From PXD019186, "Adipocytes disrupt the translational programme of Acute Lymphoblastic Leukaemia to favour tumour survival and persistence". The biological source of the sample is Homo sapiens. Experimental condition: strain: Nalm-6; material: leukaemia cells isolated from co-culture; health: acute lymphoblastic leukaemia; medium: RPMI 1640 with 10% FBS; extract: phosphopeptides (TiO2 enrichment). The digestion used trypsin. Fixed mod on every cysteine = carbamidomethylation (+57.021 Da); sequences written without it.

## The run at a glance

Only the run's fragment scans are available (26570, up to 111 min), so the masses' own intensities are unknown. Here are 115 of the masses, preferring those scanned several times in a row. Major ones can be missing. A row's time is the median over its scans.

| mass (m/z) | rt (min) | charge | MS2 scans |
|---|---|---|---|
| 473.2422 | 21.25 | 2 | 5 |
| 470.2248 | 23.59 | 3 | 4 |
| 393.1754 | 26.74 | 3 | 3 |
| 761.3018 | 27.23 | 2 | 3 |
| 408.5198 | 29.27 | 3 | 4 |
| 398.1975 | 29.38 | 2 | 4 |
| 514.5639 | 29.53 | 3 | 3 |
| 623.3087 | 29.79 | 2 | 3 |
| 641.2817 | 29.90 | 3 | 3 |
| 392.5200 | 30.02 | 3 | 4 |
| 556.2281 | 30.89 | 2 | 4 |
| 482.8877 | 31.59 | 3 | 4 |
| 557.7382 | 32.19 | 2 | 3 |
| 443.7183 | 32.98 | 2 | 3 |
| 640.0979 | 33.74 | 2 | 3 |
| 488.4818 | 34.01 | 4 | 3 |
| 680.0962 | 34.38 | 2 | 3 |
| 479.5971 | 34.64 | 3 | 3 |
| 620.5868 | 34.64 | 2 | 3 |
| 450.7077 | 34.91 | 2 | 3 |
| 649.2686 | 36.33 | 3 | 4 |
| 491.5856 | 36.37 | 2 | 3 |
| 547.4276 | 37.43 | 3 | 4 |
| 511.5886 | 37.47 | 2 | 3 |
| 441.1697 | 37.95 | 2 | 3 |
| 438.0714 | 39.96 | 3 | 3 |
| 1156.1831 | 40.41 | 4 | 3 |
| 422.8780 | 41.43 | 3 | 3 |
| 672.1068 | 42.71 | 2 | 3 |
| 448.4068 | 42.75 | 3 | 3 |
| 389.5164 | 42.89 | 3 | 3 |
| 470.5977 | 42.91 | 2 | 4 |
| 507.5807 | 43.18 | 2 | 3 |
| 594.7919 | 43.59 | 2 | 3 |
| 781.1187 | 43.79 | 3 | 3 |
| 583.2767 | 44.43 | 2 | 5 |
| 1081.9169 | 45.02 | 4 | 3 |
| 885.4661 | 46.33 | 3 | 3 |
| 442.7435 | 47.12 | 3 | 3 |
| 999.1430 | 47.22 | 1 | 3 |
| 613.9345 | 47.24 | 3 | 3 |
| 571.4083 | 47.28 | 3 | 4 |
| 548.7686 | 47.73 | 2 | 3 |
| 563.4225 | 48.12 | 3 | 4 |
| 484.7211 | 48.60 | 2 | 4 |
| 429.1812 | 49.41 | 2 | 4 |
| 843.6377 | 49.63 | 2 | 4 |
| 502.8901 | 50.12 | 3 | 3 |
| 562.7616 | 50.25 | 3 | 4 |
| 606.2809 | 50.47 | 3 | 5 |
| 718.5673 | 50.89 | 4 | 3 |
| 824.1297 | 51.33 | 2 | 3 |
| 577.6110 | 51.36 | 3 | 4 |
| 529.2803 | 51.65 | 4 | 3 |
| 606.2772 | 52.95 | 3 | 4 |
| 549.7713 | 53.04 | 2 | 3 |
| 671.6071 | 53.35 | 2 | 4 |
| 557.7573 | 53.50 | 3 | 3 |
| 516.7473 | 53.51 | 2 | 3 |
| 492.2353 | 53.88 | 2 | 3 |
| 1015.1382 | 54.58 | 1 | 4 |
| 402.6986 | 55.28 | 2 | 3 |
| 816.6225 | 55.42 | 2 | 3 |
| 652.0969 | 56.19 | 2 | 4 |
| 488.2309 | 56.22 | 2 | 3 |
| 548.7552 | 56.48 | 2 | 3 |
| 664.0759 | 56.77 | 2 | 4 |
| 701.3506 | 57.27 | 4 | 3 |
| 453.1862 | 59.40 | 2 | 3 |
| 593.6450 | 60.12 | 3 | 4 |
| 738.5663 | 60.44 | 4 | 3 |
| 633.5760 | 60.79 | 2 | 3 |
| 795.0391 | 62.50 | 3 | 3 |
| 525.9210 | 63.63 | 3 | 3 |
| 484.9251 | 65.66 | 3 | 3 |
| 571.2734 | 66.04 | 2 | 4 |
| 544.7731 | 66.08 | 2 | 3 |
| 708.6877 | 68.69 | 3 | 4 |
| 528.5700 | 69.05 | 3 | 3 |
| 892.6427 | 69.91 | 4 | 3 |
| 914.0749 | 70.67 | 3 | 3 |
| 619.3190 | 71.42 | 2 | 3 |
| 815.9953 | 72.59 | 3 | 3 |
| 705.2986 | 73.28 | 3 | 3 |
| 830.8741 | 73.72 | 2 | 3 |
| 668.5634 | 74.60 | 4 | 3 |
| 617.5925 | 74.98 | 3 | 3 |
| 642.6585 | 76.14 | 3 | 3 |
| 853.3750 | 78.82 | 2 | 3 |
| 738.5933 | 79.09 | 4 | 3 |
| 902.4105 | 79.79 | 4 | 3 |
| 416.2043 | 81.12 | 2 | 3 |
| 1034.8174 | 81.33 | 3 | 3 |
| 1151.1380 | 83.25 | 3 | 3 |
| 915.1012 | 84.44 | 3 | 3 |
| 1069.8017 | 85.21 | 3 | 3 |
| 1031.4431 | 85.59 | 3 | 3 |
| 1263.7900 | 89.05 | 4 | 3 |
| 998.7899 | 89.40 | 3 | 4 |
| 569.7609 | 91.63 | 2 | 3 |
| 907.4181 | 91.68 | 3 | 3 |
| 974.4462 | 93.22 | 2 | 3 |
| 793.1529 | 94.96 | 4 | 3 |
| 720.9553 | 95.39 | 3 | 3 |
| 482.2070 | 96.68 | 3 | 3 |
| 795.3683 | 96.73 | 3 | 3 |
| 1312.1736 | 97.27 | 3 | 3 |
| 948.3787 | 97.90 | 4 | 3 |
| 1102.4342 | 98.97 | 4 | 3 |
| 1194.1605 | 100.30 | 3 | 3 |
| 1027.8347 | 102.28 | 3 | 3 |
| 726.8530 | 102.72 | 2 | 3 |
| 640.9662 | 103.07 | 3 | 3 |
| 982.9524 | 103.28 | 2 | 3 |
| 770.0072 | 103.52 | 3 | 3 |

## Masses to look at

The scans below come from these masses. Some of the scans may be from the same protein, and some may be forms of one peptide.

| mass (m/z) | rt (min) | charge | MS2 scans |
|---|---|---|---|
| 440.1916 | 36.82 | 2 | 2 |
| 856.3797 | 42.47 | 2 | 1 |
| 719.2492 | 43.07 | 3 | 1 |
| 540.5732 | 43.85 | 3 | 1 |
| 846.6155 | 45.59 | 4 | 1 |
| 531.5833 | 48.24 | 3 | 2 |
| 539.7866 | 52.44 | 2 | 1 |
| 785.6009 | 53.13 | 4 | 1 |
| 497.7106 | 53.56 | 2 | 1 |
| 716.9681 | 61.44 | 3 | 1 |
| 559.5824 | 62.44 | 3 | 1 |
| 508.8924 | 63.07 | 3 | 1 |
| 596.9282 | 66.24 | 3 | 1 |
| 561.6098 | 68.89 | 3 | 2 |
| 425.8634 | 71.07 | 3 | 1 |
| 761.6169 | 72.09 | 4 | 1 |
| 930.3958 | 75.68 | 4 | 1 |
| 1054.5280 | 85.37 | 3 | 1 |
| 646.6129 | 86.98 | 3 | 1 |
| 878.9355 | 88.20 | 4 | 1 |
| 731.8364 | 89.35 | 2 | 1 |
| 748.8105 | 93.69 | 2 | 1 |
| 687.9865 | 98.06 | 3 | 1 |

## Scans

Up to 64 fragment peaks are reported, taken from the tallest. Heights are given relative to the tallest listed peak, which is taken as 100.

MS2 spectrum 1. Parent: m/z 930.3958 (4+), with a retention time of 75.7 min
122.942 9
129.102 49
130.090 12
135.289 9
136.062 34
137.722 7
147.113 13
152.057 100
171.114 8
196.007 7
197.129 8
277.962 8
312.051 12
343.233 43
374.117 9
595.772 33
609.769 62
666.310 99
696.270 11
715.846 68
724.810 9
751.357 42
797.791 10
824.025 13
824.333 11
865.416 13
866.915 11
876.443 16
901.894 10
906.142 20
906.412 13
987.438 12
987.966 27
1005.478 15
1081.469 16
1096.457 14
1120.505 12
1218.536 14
Possible sequences: no peptide assigned

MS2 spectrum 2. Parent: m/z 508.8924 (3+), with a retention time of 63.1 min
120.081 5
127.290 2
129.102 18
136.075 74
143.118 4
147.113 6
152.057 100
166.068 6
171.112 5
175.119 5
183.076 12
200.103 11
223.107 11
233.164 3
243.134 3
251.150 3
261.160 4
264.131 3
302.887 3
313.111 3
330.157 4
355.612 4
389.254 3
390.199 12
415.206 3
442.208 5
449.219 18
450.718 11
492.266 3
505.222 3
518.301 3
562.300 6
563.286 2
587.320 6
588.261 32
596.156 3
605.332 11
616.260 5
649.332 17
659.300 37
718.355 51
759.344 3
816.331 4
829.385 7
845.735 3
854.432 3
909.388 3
Possible sequences:
1. KFLESYAT[Phospho]DNEK (99%)
Peak annotations:
m/z 120.081: imm F
m/z 129.102: y1-H2O
m/z 136.075: imm Y
m/z 147.113: y1
m/z 330.157: y6-H3PO4++
m/z 389.254: b3
m/z 390.199: y3
m/z 505.222: y4
m/z 518.301: b4
m/z 587.320: b5-H2O
m/z 588.261: y5-H3PO4
m/z 605.332: b5
m/z 616.260: b10-H2O++
m/z 659.300: y6-H3PO4
m/z 909.388: y8-H3PO4

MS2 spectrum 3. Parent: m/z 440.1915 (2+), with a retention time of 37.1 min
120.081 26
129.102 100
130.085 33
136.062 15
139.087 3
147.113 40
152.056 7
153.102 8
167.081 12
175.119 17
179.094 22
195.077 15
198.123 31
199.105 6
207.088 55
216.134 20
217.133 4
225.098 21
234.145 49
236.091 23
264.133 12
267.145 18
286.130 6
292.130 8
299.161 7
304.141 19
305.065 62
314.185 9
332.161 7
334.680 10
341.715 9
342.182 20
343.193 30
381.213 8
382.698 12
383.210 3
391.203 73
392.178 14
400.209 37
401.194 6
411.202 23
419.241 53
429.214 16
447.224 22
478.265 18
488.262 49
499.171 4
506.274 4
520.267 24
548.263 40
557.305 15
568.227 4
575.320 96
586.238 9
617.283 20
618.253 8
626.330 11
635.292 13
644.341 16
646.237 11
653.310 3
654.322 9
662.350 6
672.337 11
Possible sequences:
1. HS[Phospho]PPFSK (99%)
Peak annotations:
m/z 120.081: imm F
m/z 129.102: y1-H2O
m/z 130.085: y1-NH3
m/z 147.113: y1
m/z 207.088: b2-H3PO4
m/z 216.134: y2-H2O
m/z 234.145: y2
m/z 304.141: b3-H3PO4
m/z 305.065: b2
m/z 332.161: int PFS
m/z 342.182: int PPF
m/z 381.213: y3
m/z 391.203: precursor-H3PO4++
m/z 401.194: b4-H3PO4
m/z 429.214: int PPFS
m/z 478.265: y4
m/z 499.171: b4
m/z 548.263: b5-H3PO4
m/z 557.305: y5-H2O
m/z 575.320: y5
m/z 635.292: b6-H3PO4
m/z 644.341: y6-H3PO4
m/z 646.237: b5

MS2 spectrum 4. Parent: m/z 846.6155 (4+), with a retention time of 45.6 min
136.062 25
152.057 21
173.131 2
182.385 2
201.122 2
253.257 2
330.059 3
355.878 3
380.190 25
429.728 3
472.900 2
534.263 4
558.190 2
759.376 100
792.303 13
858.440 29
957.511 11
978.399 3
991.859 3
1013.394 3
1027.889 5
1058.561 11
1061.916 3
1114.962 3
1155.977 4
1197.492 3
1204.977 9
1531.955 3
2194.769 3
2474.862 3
Possible sequences:
1. LSGPAELRSFNMPSLDKMDGSM[Oxidation]PSEMES[Phospho]SR picked at isotope +1 (10%)
2. LSGPAELRSFNMPSLDKM[Oxidation]DGSMPSEMESS[Phospho]R picked at isotope +1 (5%)
3. LSGPAELRSFNMPSLDKMDGSMPSEM[Oxidation]ES[Phospho]SR picked at isotope +1 (5%)
4. LSGPAELRSFNMPSLDKM[Oxidation]DGSMPSEMES[Phospho]SR picked at isotope +1 (5%)
Peak annotations, assuming the first:
m/z 173.131: a2
m/z 201.122: b2
m/z 558.190: y4
m/z 858.440: b16++
m/z 1058.561: b10

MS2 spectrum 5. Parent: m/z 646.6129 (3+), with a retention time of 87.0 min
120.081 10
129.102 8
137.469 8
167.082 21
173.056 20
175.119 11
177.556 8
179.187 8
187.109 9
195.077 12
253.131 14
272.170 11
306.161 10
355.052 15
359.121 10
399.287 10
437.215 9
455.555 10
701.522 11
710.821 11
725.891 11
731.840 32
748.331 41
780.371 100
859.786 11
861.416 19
Possible sequences:
1. NS[Phospho]PPPYGFHLSPEEMR (90%)
Peak annotations:
m/z 120.081: imm F
m/z 175.119: y1
m/z 306.161: y2
m/z 731.840: y12++
m/z 748.331: y6
m/z 780.371: y13++
m/z 861.416: y7

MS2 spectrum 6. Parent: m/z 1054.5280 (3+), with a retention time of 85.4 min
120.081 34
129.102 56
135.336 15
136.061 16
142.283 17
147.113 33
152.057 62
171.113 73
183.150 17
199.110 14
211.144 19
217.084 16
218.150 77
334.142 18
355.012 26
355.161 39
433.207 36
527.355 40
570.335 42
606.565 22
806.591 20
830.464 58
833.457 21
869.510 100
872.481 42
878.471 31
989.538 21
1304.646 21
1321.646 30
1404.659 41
Possible sequences:
1. VAFDPEQKPLHGVLKT[Phospho]PTSS[Phospho]PASSPLVAK (50%)
2. VAFDPEQKPLHGVLKT[Phospho]PTS[Phospho]SPASSPLVAK (10%)
3. VAFDPEQKPLHGVLKTPTS[Phospho]S[Phospho]PASSPLVAK (10%)
4. VAFDPEQKPLHGVLKTPT[Phospho]SS[Phospho]PASSPLVAK (10%)
Peak annotations, assuming the first:
m/z 120.081: imm F
m/z 129.102: y1-H2O
m/z 147.113: y1
m/z 171.113: b2
m/z 183.150: int PL-CO
m/z 199.110: int PT
m/z 211.144: int PL
m/z 218.150: y2
m/z 334.142: int AFD
m/z 355.161: int PEQ
m/z 433.207: b4
m/z 527.355: y5
m/z 830.464: b15++
m/z 869.510: y9
m/z 1321.646: y13

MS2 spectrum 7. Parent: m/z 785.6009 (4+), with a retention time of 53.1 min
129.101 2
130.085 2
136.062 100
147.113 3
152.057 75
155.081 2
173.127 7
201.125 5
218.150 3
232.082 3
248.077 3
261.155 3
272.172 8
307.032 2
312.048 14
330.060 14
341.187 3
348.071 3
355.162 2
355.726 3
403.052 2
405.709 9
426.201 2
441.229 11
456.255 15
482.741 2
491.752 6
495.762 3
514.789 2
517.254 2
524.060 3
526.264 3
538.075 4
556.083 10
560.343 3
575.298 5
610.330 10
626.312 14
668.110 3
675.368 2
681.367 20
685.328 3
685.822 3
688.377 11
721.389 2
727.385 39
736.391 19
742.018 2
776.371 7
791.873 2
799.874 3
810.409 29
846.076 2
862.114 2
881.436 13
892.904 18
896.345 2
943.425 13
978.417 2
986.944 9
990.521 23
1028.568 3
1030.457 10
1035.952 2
Possible sequences:
1. RVAEPGAEATSSTGEESGS[Phospho]EHPPAVPMHNK (45%)
2. RVAEPGAEATSSTGEES[Phospho]GSEHPPAVPMHNK (40%)
Peak annotations, assuming the first:
m/z 129.101: y1-H2O
m/z 130.085: y1-NH3
m/z 147.113: y1
m/z 261.155: y2
m/z 341.187: b7++
m/z 355.162: int AEPG
m/z 405.709: b8++
m/z 426.201: int PGAEA
m/z 441.229: b9++
m/z 456.255: b4
m/z 482.741: b10-H2O++
m/z 491.752: b10++
m/z 495.762: y9++
m/z 526.264: b11-H2O++
m/z 610.330: b6
m/z 626.312: y5
m/z 681.367: b7
m/z 799.874: y15-H3PO4++
m/z 810.409: b8
m/z 881.436: b9
m/z 892.904: y17-H3PO4++
m/z 943.425: y18-H3PO4++
m/z 986.944: y19-H3PO4++
m/z 990.521: y9
m/z 1030.457: y20-H3PO4++

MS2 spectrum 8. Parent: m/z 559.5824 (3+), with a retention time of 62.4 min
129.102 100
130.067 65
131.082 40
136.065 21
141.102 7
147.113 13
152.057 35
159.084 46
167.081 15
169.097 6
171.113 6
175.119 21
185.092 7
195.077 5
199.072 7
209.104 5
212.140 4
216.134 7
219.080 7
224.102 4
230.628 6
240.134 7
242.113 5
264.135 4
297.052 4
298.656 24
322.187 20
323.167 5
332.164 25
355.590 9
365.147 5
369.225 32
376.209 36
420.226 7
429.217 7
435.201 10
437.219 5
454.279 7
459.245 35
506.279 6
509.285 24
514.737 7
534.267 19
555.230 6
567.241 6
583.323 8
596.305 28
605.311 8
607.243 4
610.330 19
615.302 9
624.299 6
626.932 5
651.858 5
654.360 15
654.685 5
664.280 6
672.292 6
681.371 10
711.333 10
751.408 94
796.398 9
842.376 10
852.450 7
Possible sequences:
1. SAES[Phospho]PSWTPAEHVAK (55%)
2. S[Phospho]AESPSWTPAEHVAK (20%)
3. SAESPS[Phospho]WTPAEHVAK (10%)
Peak annotations, assuming the first:
m/z 129.102: y1-H2O
m/z 131.082: a2
m/z 147.113: y1
m/z 376.209: y7++
m/z 435.201: int PAEH
m/z 437.219: int AEHV
m/z 454.279: y4
m/z 534.267: int PAEHV
m/z 583.323: y5
m/z 654.360: y6
m/z 751.408: y7
m/z 852.450: y8

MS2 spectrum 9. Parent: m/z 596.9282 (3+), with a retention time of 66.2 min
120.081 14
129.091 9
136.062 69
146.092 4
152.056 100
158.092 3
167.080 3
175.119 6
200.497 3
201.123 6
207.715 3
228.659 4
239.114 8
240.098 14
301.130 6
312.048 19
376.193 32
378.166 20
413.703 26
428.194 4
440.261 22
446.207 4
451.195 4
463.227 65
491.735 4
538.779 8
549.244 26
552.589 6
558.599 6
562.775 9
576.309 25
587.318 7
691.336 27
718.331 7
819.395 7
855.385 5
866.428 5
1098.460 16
Possible sequences:
1. QQFYHS[Phospho]VQDLSGGSR (98%)
Peak annotations:
m/z 120.081: imm F
m/z 158.092: y1-NH3
m/z 175.119: y1
m/z 201.123: int LS
m/z 239.114: b2-H2O
m/z 240.098: b2-NH3
m/z 301.130: int YH
m/z 376.193: y4
m/z 463.227: y5
m/z 549.244: b4-H2O
m/z 562.775: y11-H3PO4++
m/z 576.309: y6
m/z 691.336: y7
m/z 819.395: y8

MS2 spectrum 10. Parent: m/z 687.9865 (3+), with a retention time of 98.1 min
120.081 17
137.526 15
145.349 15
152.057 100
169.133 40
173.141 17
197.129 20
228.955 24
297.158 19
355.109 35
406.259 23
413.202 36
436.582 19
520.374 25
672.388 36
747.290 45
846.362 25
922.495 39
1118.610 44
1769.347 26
Possible sequences:
1. S[Phospho]LSM[Oxidation]DSQVPVYSPSIDLK (35%)
2. SLS[Phospho]M[Oxidation]DSQVPVYSPSIDLK (10%)
3. SLSM[Oxidation]DS[Phospho]QVPVYSPSIDLK (10%)
Peak annotations, assuming the first:
m/z 413.202: int PSID
m/z 672.388: y6
m/z 747.290: b7-H3PO4
m/z 846.362: b8-H3PO4
m/z 922.495: y8
m/z 1118.610: y10

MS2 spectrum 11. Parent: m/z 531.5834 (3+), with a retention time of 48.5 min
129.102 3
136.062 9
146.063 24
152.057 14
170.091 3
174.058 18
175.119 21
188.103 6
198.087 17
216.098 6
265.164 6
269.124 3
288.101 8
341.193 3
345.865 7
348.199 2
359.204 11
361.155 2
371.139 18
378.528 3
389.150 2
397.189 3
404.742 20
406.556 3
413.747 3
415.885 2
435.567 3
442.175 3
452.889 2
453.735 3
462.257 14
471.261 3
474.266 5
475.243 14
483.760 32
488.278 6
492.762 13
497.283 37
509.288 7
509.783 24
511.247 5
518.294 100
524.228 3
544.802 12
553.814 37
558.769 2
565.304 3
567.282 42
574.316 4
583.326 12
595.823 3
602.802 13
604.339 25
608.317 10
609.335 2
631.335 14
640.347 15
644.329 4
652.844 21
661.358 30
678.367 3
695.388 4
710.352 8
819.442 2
Possible sequences:
1. [Acetyl]-MNTAPSRPS[Phospho]PTRR (95%)
Peak annotations:
m/z 146.063: a1
m/z 174.058: b1
m/z 175.119: y1
m/z 188.103: int NT-CO
m/z 198.087: int NT-H2O
m/z 216.098: int NT
m/z 265.164: y4++
m/z 288.101: b2
m/z 341.193: int PSR
m/z 348.199: y6-H3PO4++
m/z 361.155: a3
m/z 371.139: b3-H2O
m/z 389.150: b3
m/z 397.189: y6++
m/z 442.175: b4-H2O
m/z 475.243: y7++
m/z 518.294: y9-H3PO4++
m/z 553.814: y10-H3PO4++
m/z 558.769: y9-NH3++
m/z 567.282: y9++
m/z 602.802: y10++
m/z 604.339: y11-H3PO4++
m/z 661.358: y12-H3PO4++
m/z 710.352: y12++

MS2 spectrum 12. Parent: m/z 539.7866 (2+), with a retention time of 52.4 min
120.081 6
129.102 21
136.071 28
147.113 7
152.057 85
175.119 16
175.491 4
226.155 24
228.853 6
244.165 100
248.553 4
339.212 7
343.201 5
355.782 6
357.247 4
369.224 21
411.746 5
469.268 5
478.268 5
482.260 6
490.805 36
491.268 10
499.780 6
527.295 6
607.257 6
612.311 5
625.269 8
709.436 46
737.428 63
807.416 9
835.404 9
Possible sequences:
1. RLS[Phospho]STPLPK (70%)
2. RLSS[Phospho]TPLPK (15%)
3. RLSST[Phospho]PLPK (10%)
Peak annotations, assuming the first:
m/z 129.102: y1-H2O
m/z 147.113: y1
m/z 226.155: y2-H2O
m/z 244.165: y2
m/z 339.212: b3-H3PO4
m/z 357.247: y3
m/z 527.295: b5-H3PO4
m/z 607.257: b5-H2O
m/z 625.269: b5
m/z 737.428: b7-H3PO4
m/z 807.416: a7
m/z 835.404: b7

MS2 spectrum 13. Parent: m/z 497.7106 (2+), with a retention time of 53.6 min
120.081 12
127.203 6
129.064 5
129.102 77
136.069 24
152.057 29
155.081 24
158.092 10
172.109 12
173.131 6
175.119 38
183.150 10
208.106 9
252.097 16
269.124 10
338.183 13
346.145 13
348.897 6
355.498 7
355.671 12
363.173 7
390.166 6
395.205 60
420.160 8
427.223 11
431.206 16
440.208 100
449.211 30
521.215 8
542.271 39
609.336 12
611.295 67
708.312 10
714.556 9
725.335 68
Possible sequences: not identified

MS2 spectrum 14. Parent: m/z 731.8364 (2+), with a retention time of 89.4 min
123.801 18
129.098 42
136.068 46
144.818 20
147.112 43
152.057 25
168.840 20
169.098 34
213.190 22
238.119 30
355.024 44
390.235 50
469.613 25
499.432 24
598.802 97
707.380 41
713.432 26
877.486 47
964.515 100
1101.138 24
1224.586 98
Possible sequences:
1. APS[Phospho]YSGLSMVSGVK (95%)
Peak annotations:
m/z 147.112: y1
m/z 169.098: b2
m/z 238.119: b3-H3PO4
m/z 390.235: y4
m/z 598.802: y12-H3PO4++
m/z 707.380: y7
m/z 877.486: y9
m/z 964.515: y10

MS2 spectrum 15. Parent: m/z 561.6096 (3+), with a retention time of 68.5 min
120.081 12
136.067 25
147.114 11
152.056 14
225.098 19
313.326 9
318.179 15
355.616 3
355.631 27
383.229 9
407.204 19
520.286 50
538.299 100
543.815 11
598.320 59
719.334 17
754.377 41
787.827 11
Possible sequences:
1. HSLSIPPVSS[Phospho]PPEQK (70%)
2. HSLSIPPVS[Phospho]SPPEQK (20%)
Peak annotations, assuming the first:
m/z 147.114: y1
m/z 225.098: b2
m/z 318.179: b6++
m/z 407.204: b4-H2O
m/z 520.286: b5-H2O
m/z 538.299: b5
m/z 598.320: y5
m/z 754.377: y7-H3PO4

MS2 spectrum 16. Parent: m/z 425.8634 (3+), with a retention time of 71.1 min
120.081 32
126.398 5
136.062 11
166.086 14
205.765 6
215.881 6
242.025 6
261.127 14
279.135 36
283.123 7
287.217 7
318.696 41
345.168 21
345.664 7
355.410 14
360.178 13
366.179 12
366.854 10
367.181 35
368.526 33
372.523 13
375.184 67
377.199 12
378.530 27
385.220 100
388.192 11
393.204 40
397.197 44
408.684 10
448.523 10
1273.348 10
Possible sequences: none found

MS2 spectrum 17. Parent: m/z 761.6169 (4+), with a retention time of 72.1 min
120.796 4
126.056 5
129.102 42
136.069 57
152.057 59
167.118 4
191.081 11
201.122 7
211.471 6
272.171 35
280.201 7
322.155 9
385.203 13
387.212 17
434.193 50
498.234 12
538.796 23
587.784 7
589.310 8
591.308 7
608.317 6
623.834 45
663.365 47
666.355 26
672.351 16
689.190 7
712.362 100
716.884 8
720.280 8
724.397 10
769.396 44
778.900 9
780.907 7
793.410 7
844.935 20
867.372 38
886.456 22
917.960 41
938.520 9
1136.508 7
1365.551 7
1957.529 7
Possible sequences:
1. VSKPSQLQAHTPASQQT[Phospho]PPLPPYAS[Phospho]PR (90%)
Peak annotations:
m/z 272.171: y2
m/z 385.203: y7-H3PO4++
m/z 434.193: y7++
m/z 538.796: b10++
m/z 587.784: y10++
m/z 589.310: b11++
m/z 672.351: y6-H3PO4
m/z 716.884: b14++
m/z 769.396: y7-H3PO4
m/z 780.907: b15++
m/z 844.935: b16++
m/z 867.372: y7
m/z 886.456: b17-H3PO4++

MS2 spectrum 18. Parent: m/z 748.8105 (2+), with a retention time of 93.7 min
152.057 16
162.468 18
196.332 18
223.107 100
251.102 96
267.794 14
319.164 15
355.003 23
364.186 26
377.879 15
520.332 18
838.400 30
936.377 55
Possible sequences:
1. SYIVMS[Phospho]PES[Phospho]PVK (90%)
Peak annotations:
m/z 223.107: a2
m/z 251.102: b2
m/z 364.186: b3
m/z 936.377: y8-H3PO4

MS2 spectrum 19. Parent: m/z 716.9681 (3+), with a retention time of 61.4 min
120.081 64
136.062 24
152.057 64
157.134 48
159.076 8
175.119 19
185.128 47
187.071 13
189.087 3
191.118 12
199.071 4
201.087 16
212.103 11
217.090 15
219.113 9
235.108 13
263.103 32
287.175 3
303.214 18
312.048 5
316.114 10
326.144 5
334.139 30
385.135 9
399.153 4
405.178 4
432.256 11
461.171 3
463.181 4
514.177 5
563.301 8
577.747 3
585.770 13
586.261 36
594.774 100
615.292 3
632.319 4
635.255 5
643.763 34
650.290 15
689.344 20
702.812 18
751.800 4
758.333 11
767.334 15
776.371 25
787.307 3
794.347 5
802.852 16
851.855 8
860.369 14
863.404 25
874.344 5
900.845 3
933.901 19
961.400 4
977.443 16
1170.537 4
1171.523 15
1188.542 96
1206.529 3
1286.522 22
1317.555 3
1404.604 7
Possible sequences:
1. IAFDAESEPNNSSGS[Phospho]MEKR (99%)
Peak annotations:
m/z 120.081: imm F
m/z 157.134: a2
m/z 159.076: int DA-CO
m/z 175.119: y1
m/z 185.128: b2
m/z 187.071: int DA
m/z 191.118: int AF-CO
m/z 201.087: int AE
m/z 212.103: int PN
m/z 219.113: int AF
m/z 235.108: int FD-CO
m/z 263.103: int FD
m/z 303.214: y2
m/z 316.114: int DAE
m/z 326.144: int PNN
m/z 334.139: int AFD
m/z 405.178: int AFDA
m/z 432.256: y3
m/z 463.181: int FDAE
m/z 563.301: y4
m/z 594.774: y11-H3PO4++
m/z 632.319: y5-H3PO4
m/z 635.255: y11-NH3++
m/z 643.763: y11++
m/z 689.344: y6-H3PO4
m/z 702.812: y13-H3PO4++
m/z 751.800: y13++
m/z 767.334: y14-H3PO4++
m/z 776.371: y7-H3PO4
m/z 787.307: y6
m/z 802.852: y15-H3PO4++
m/z 860.369: y16-H3PO4++
m/z 863.404: y8-H3PO4
m/z 874.344: y7
m/z 900.845: y16-NH3++
m/z 933.901: y17-H3PO4++
m/z 977.443: y9-H3PO4
m/z 1188.542: y11-H3PO4
m/z 1286.522: y11
m/z 1404.604: y13-H3PO4

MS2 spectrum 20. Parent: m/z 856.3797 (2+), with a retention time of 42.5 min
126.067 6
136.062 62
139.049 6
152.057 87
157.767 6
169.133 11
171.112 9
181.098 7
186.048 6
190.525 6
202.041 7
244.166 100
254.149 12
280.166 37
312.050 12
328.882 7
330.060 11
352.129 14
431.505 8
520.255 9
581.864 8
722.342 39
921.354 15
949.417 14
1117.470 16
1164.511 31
Possible sequences:
1. AVT[Phospho]PVSQGSNSSSADPK (90%)
Peak annotations:
m/z 171.112: b2
m/z 244.166: y2
m/z 254.149: b3-H3PO4
m/z 352.129: b3
m/z 722.342: y15-H3PO4++
m/z 949.417: y10
m/z 1164.511: y12

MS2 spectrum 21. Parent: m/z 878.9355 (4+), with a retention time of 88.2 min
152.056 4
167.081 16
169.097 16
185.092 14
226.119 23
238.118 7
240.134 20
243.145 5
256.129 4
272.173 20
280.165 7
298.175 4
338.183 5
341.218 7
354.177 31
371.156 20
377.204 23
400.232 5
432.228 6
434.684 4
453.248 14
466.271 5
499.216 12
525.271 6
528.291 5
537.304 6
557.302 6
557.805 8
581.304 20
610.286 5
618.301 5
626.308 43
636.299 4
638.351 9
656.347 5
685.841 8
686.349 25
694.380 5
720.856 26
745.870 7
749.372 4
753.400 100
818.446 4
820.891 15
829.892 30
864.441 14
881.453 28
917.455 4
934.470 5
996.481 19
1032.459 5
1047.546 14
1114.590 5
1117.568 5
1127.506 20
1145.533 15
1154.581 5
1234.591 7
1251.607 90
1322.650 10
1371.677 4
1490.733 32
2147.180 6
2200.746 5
Possible sequences:
1. QTPT[Phospho]PPTTQLPQQVQPSLPAAPSADQPQQQPR (35%)
2. QT[Phospho]PTPPTTQLPQQVQPSLPAAPSADQPQQQPR (30%)
3. QTPTPPTT[Phospho]QLPQQVQPSLPAAPSADQPQQQPR (10%)
4. QTPTPPT[Phospho]TQLPQQVQPSLPAAPSADQPQQQPR (10%)
Peak annotations, assuming the first:
m/z 167.081: int PS-H2O
m/z 169.097: int PA
m/z 185.092: int PS
m/z 226.119: int PQ
m/z 238.118: int APS-H2O
m/z 240.134: int PAA
m/z 256.129: int APS
m/z 272.173: y2
m/z 280.165: int PSL-H2O
m/z 298.175: int PSL
m/z 354.177: int PQQ
m/z 371.156: int PSAD
m/z 377.204: y6++
m/z 400.232: y3
m/z 453.248: int PQQV
m/z 499.216: int PSADQ
m/z 525.271: int PPTTQ
m/z 528.291: y4
m/z 537.304: int PSLPAA
m/z 581.304: int PQQVQ
m/z 626.308: y11++
m/z 638.351: int PPTTQL
m/z 656.347: y5
m/z 745.870: y14++
m/z 753.400: y6
m/z 864.441: y7-NH3
m/z 881.453: y7
m/z 934.470: b9-H3PO4
m/z 996.481: y8
m/z 1047.546: b10-H3PO4
m/z 1127.506: b10-H2O
m/z 1145.533: b10
m/z 1234.591: y11-NH3
m/z 1251.607: y11
m/z 1322.650: y12
m/z 1490.733: y14

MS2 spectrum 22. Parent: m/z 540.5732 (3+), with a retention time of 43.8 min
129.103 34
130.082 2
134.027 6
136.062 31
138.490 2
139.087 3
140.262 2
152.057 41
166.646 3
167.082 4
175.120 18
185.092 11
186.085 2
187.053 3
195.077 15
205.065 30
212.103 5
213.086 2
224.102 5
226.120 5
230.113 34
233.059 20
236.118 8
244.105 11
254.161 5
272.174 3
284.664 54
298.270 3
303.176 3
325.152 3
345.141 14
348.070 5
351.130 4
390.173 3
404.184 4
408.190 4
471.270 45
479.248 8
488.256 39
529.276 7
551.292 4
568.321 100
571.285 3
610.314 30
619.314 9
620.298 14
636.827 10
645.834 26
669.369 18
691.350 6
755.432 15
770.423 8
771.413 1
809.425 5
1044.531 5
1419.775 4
Possible sequences:
1. TQDPSS[Phospho]PGTTPPQAR (70%)
2. TQDPS[Phospho]SPGTTPPQAR (25%)
Peak annotations, assuming the first:
m/z 167.082: int PS-H2O
m/z 175.120: y1
m/z 185.092: int PS
m/z 212.103: b2-H2O
m/z 213.086: b2-NH3
m/z 226.120: int PQ
m/z 230.113: b2
m/z 284.664: y5++
m/z 345.141: b3
m/z 471.270: y4
m/z 551.292: y5-NH3
m/z 568.321: y5
m/z 669.369: y6
m/z 770.423: y7
m/z 809.425: y8-H2O

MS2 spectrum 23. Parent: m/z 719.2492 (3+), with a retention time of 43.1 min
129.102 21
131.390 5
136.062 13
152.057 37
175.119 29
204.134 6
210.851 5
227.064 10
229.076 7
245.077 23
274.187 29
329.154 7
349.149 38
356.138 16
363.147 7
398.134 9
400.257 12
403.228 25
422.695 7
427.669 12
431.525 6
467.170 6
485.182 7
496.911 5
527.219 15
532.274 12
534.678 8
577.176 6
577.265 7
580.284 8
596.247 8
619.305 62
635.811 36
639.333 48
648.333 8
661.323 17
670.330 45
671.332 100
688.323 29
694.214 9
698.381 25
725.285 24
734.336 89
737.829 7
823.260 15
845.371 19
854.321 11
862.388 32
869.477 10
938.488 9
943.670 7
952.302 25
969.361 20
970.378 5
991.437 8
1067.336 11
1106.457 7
Possible sequences:
1. RGDS[Phospho]ES[Phospho]EEDEQDSEEVR (99%)
Peak annotations:
m/z 175.119: y1
m/z 274.187: y2
m/z 329.154: b3
m/z 403.228: y3
m/z 422.695: y7-H2O++
m/z 527.219: b5-H3PO4
m/z 532.274: y4
m/z 619.305: y5
m/z 694.214: b6-H3PO4
m/z 734.336: y6
m/z 823.260: b7-H3PO4
m/z 845.371: y7-NH3
m/z 862.388: y7
m/z 952.302: b8-H3PO4
m/z 991.437: y8
m/z 1067.336: b9-H3PO4
m/z 1106.457: y9

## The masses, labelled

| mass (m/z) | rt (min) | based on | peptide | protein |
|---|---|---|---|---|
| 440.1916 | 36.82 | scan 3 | HS[Phospho]PPFSK | BLNK |
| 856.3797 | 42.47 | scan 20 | AVT[Phospho]PVSQGSNSSSADPK | BCL9 |
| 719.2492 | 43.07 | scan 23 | RGDS[Phospho]ES[Phospho]EEDEQDSEEVR | C9orf78 |
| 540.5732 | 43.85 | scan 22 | TQDPSS[Phospho]PGTTPPQAR (site uncertain) | CHAF1B |
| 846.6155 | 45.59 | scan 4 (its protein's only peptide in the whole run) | LSGPAELRSFNMPSLDKMDGSM[Oxidation]PSEMES[Phospho]SR picked at isotope +1 (only a guess) | MIA2 (or a close relative), if the peptide is right (rests on one peptide) |
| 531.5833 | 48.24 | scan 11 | [Acetyl]-MNTAPSRPS[Phospho]PTRR | NCOA5 |
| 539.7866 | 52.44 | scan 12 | RLS[Phospho]STPLPK (site uncertain) | OFD1 |
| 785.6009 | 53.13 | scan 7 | RVAEPGAEATSSTGEESGS[Phospho]EHPPAVPMHNK (site uncertain) | RRP1B |
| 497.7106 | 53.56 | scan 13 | unknown | - |
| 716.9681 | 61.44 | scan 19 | IAFDAESEPNNSSGS[Phospho]MEKR | ELMO1 |
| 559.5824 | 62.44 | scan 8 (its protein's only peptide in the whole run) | SAES[Phospho]PSWTPAEHVAK (site uncertain) | ORC1 (rests on one peptide) |
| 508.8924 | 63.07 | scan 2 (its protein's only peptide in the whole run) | KFLESYAT[Phospho]DNEK | UPF3B (rests on one peptide) |
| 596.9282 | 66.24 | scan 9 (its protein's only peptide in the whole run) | QQFYHS[Phospho]VQDLSGGSR | ARAF (rests on one peptide) |
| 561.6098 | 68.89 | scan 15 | HSLSIPPVSS[Phospho]PPEQK (site uncertain) | OFD1 |
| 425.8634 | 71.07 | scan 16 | unknown | - |
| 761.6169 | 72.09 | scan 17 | VSKPSQLQAHTPASQQT[Phospho]PPLPPYAS[Phospho]PR | SIN3A |
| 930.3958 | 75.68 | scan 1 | unknown | - |
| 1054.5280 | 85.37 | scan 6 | VAFDPEQKPLHGVLKT[Phospho]PTSS[Phospho]PASSPLVAK (uncertain) | RRP1B, if the peptide is right |
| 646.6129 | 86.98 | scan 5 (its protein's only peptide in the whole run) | NS[Phospho]PPPYGFHLSPEEMR | RHBDD1 (rests on one peptide) |
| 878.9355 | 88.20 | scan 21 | QTPT[Phospho]PPTTQLPQQVQPSLPAAPSADQPQQQPR (site uncertain) | EP300 |
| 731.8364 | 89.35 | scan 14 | APS[Phospho]YSGLSMVSGVK | SPAST |
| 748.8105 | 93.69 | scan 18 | SYIVMS[Phospho]PES[Phospho]PVK | ZBTB44 |
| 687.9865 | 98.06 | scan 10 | S[Phospho]LSM[Oxidation]DSQVPVYSPSIDLK (only a guess) | ZBTB21, if the peptide is right |

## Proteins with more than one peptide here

- Scans 12 and 15: 2 peptides of Centriole and centriolar satellite protein OFD1 (OFD1, O75665). These scans cover residues 733-741 and 780-794 of its 1012 residues.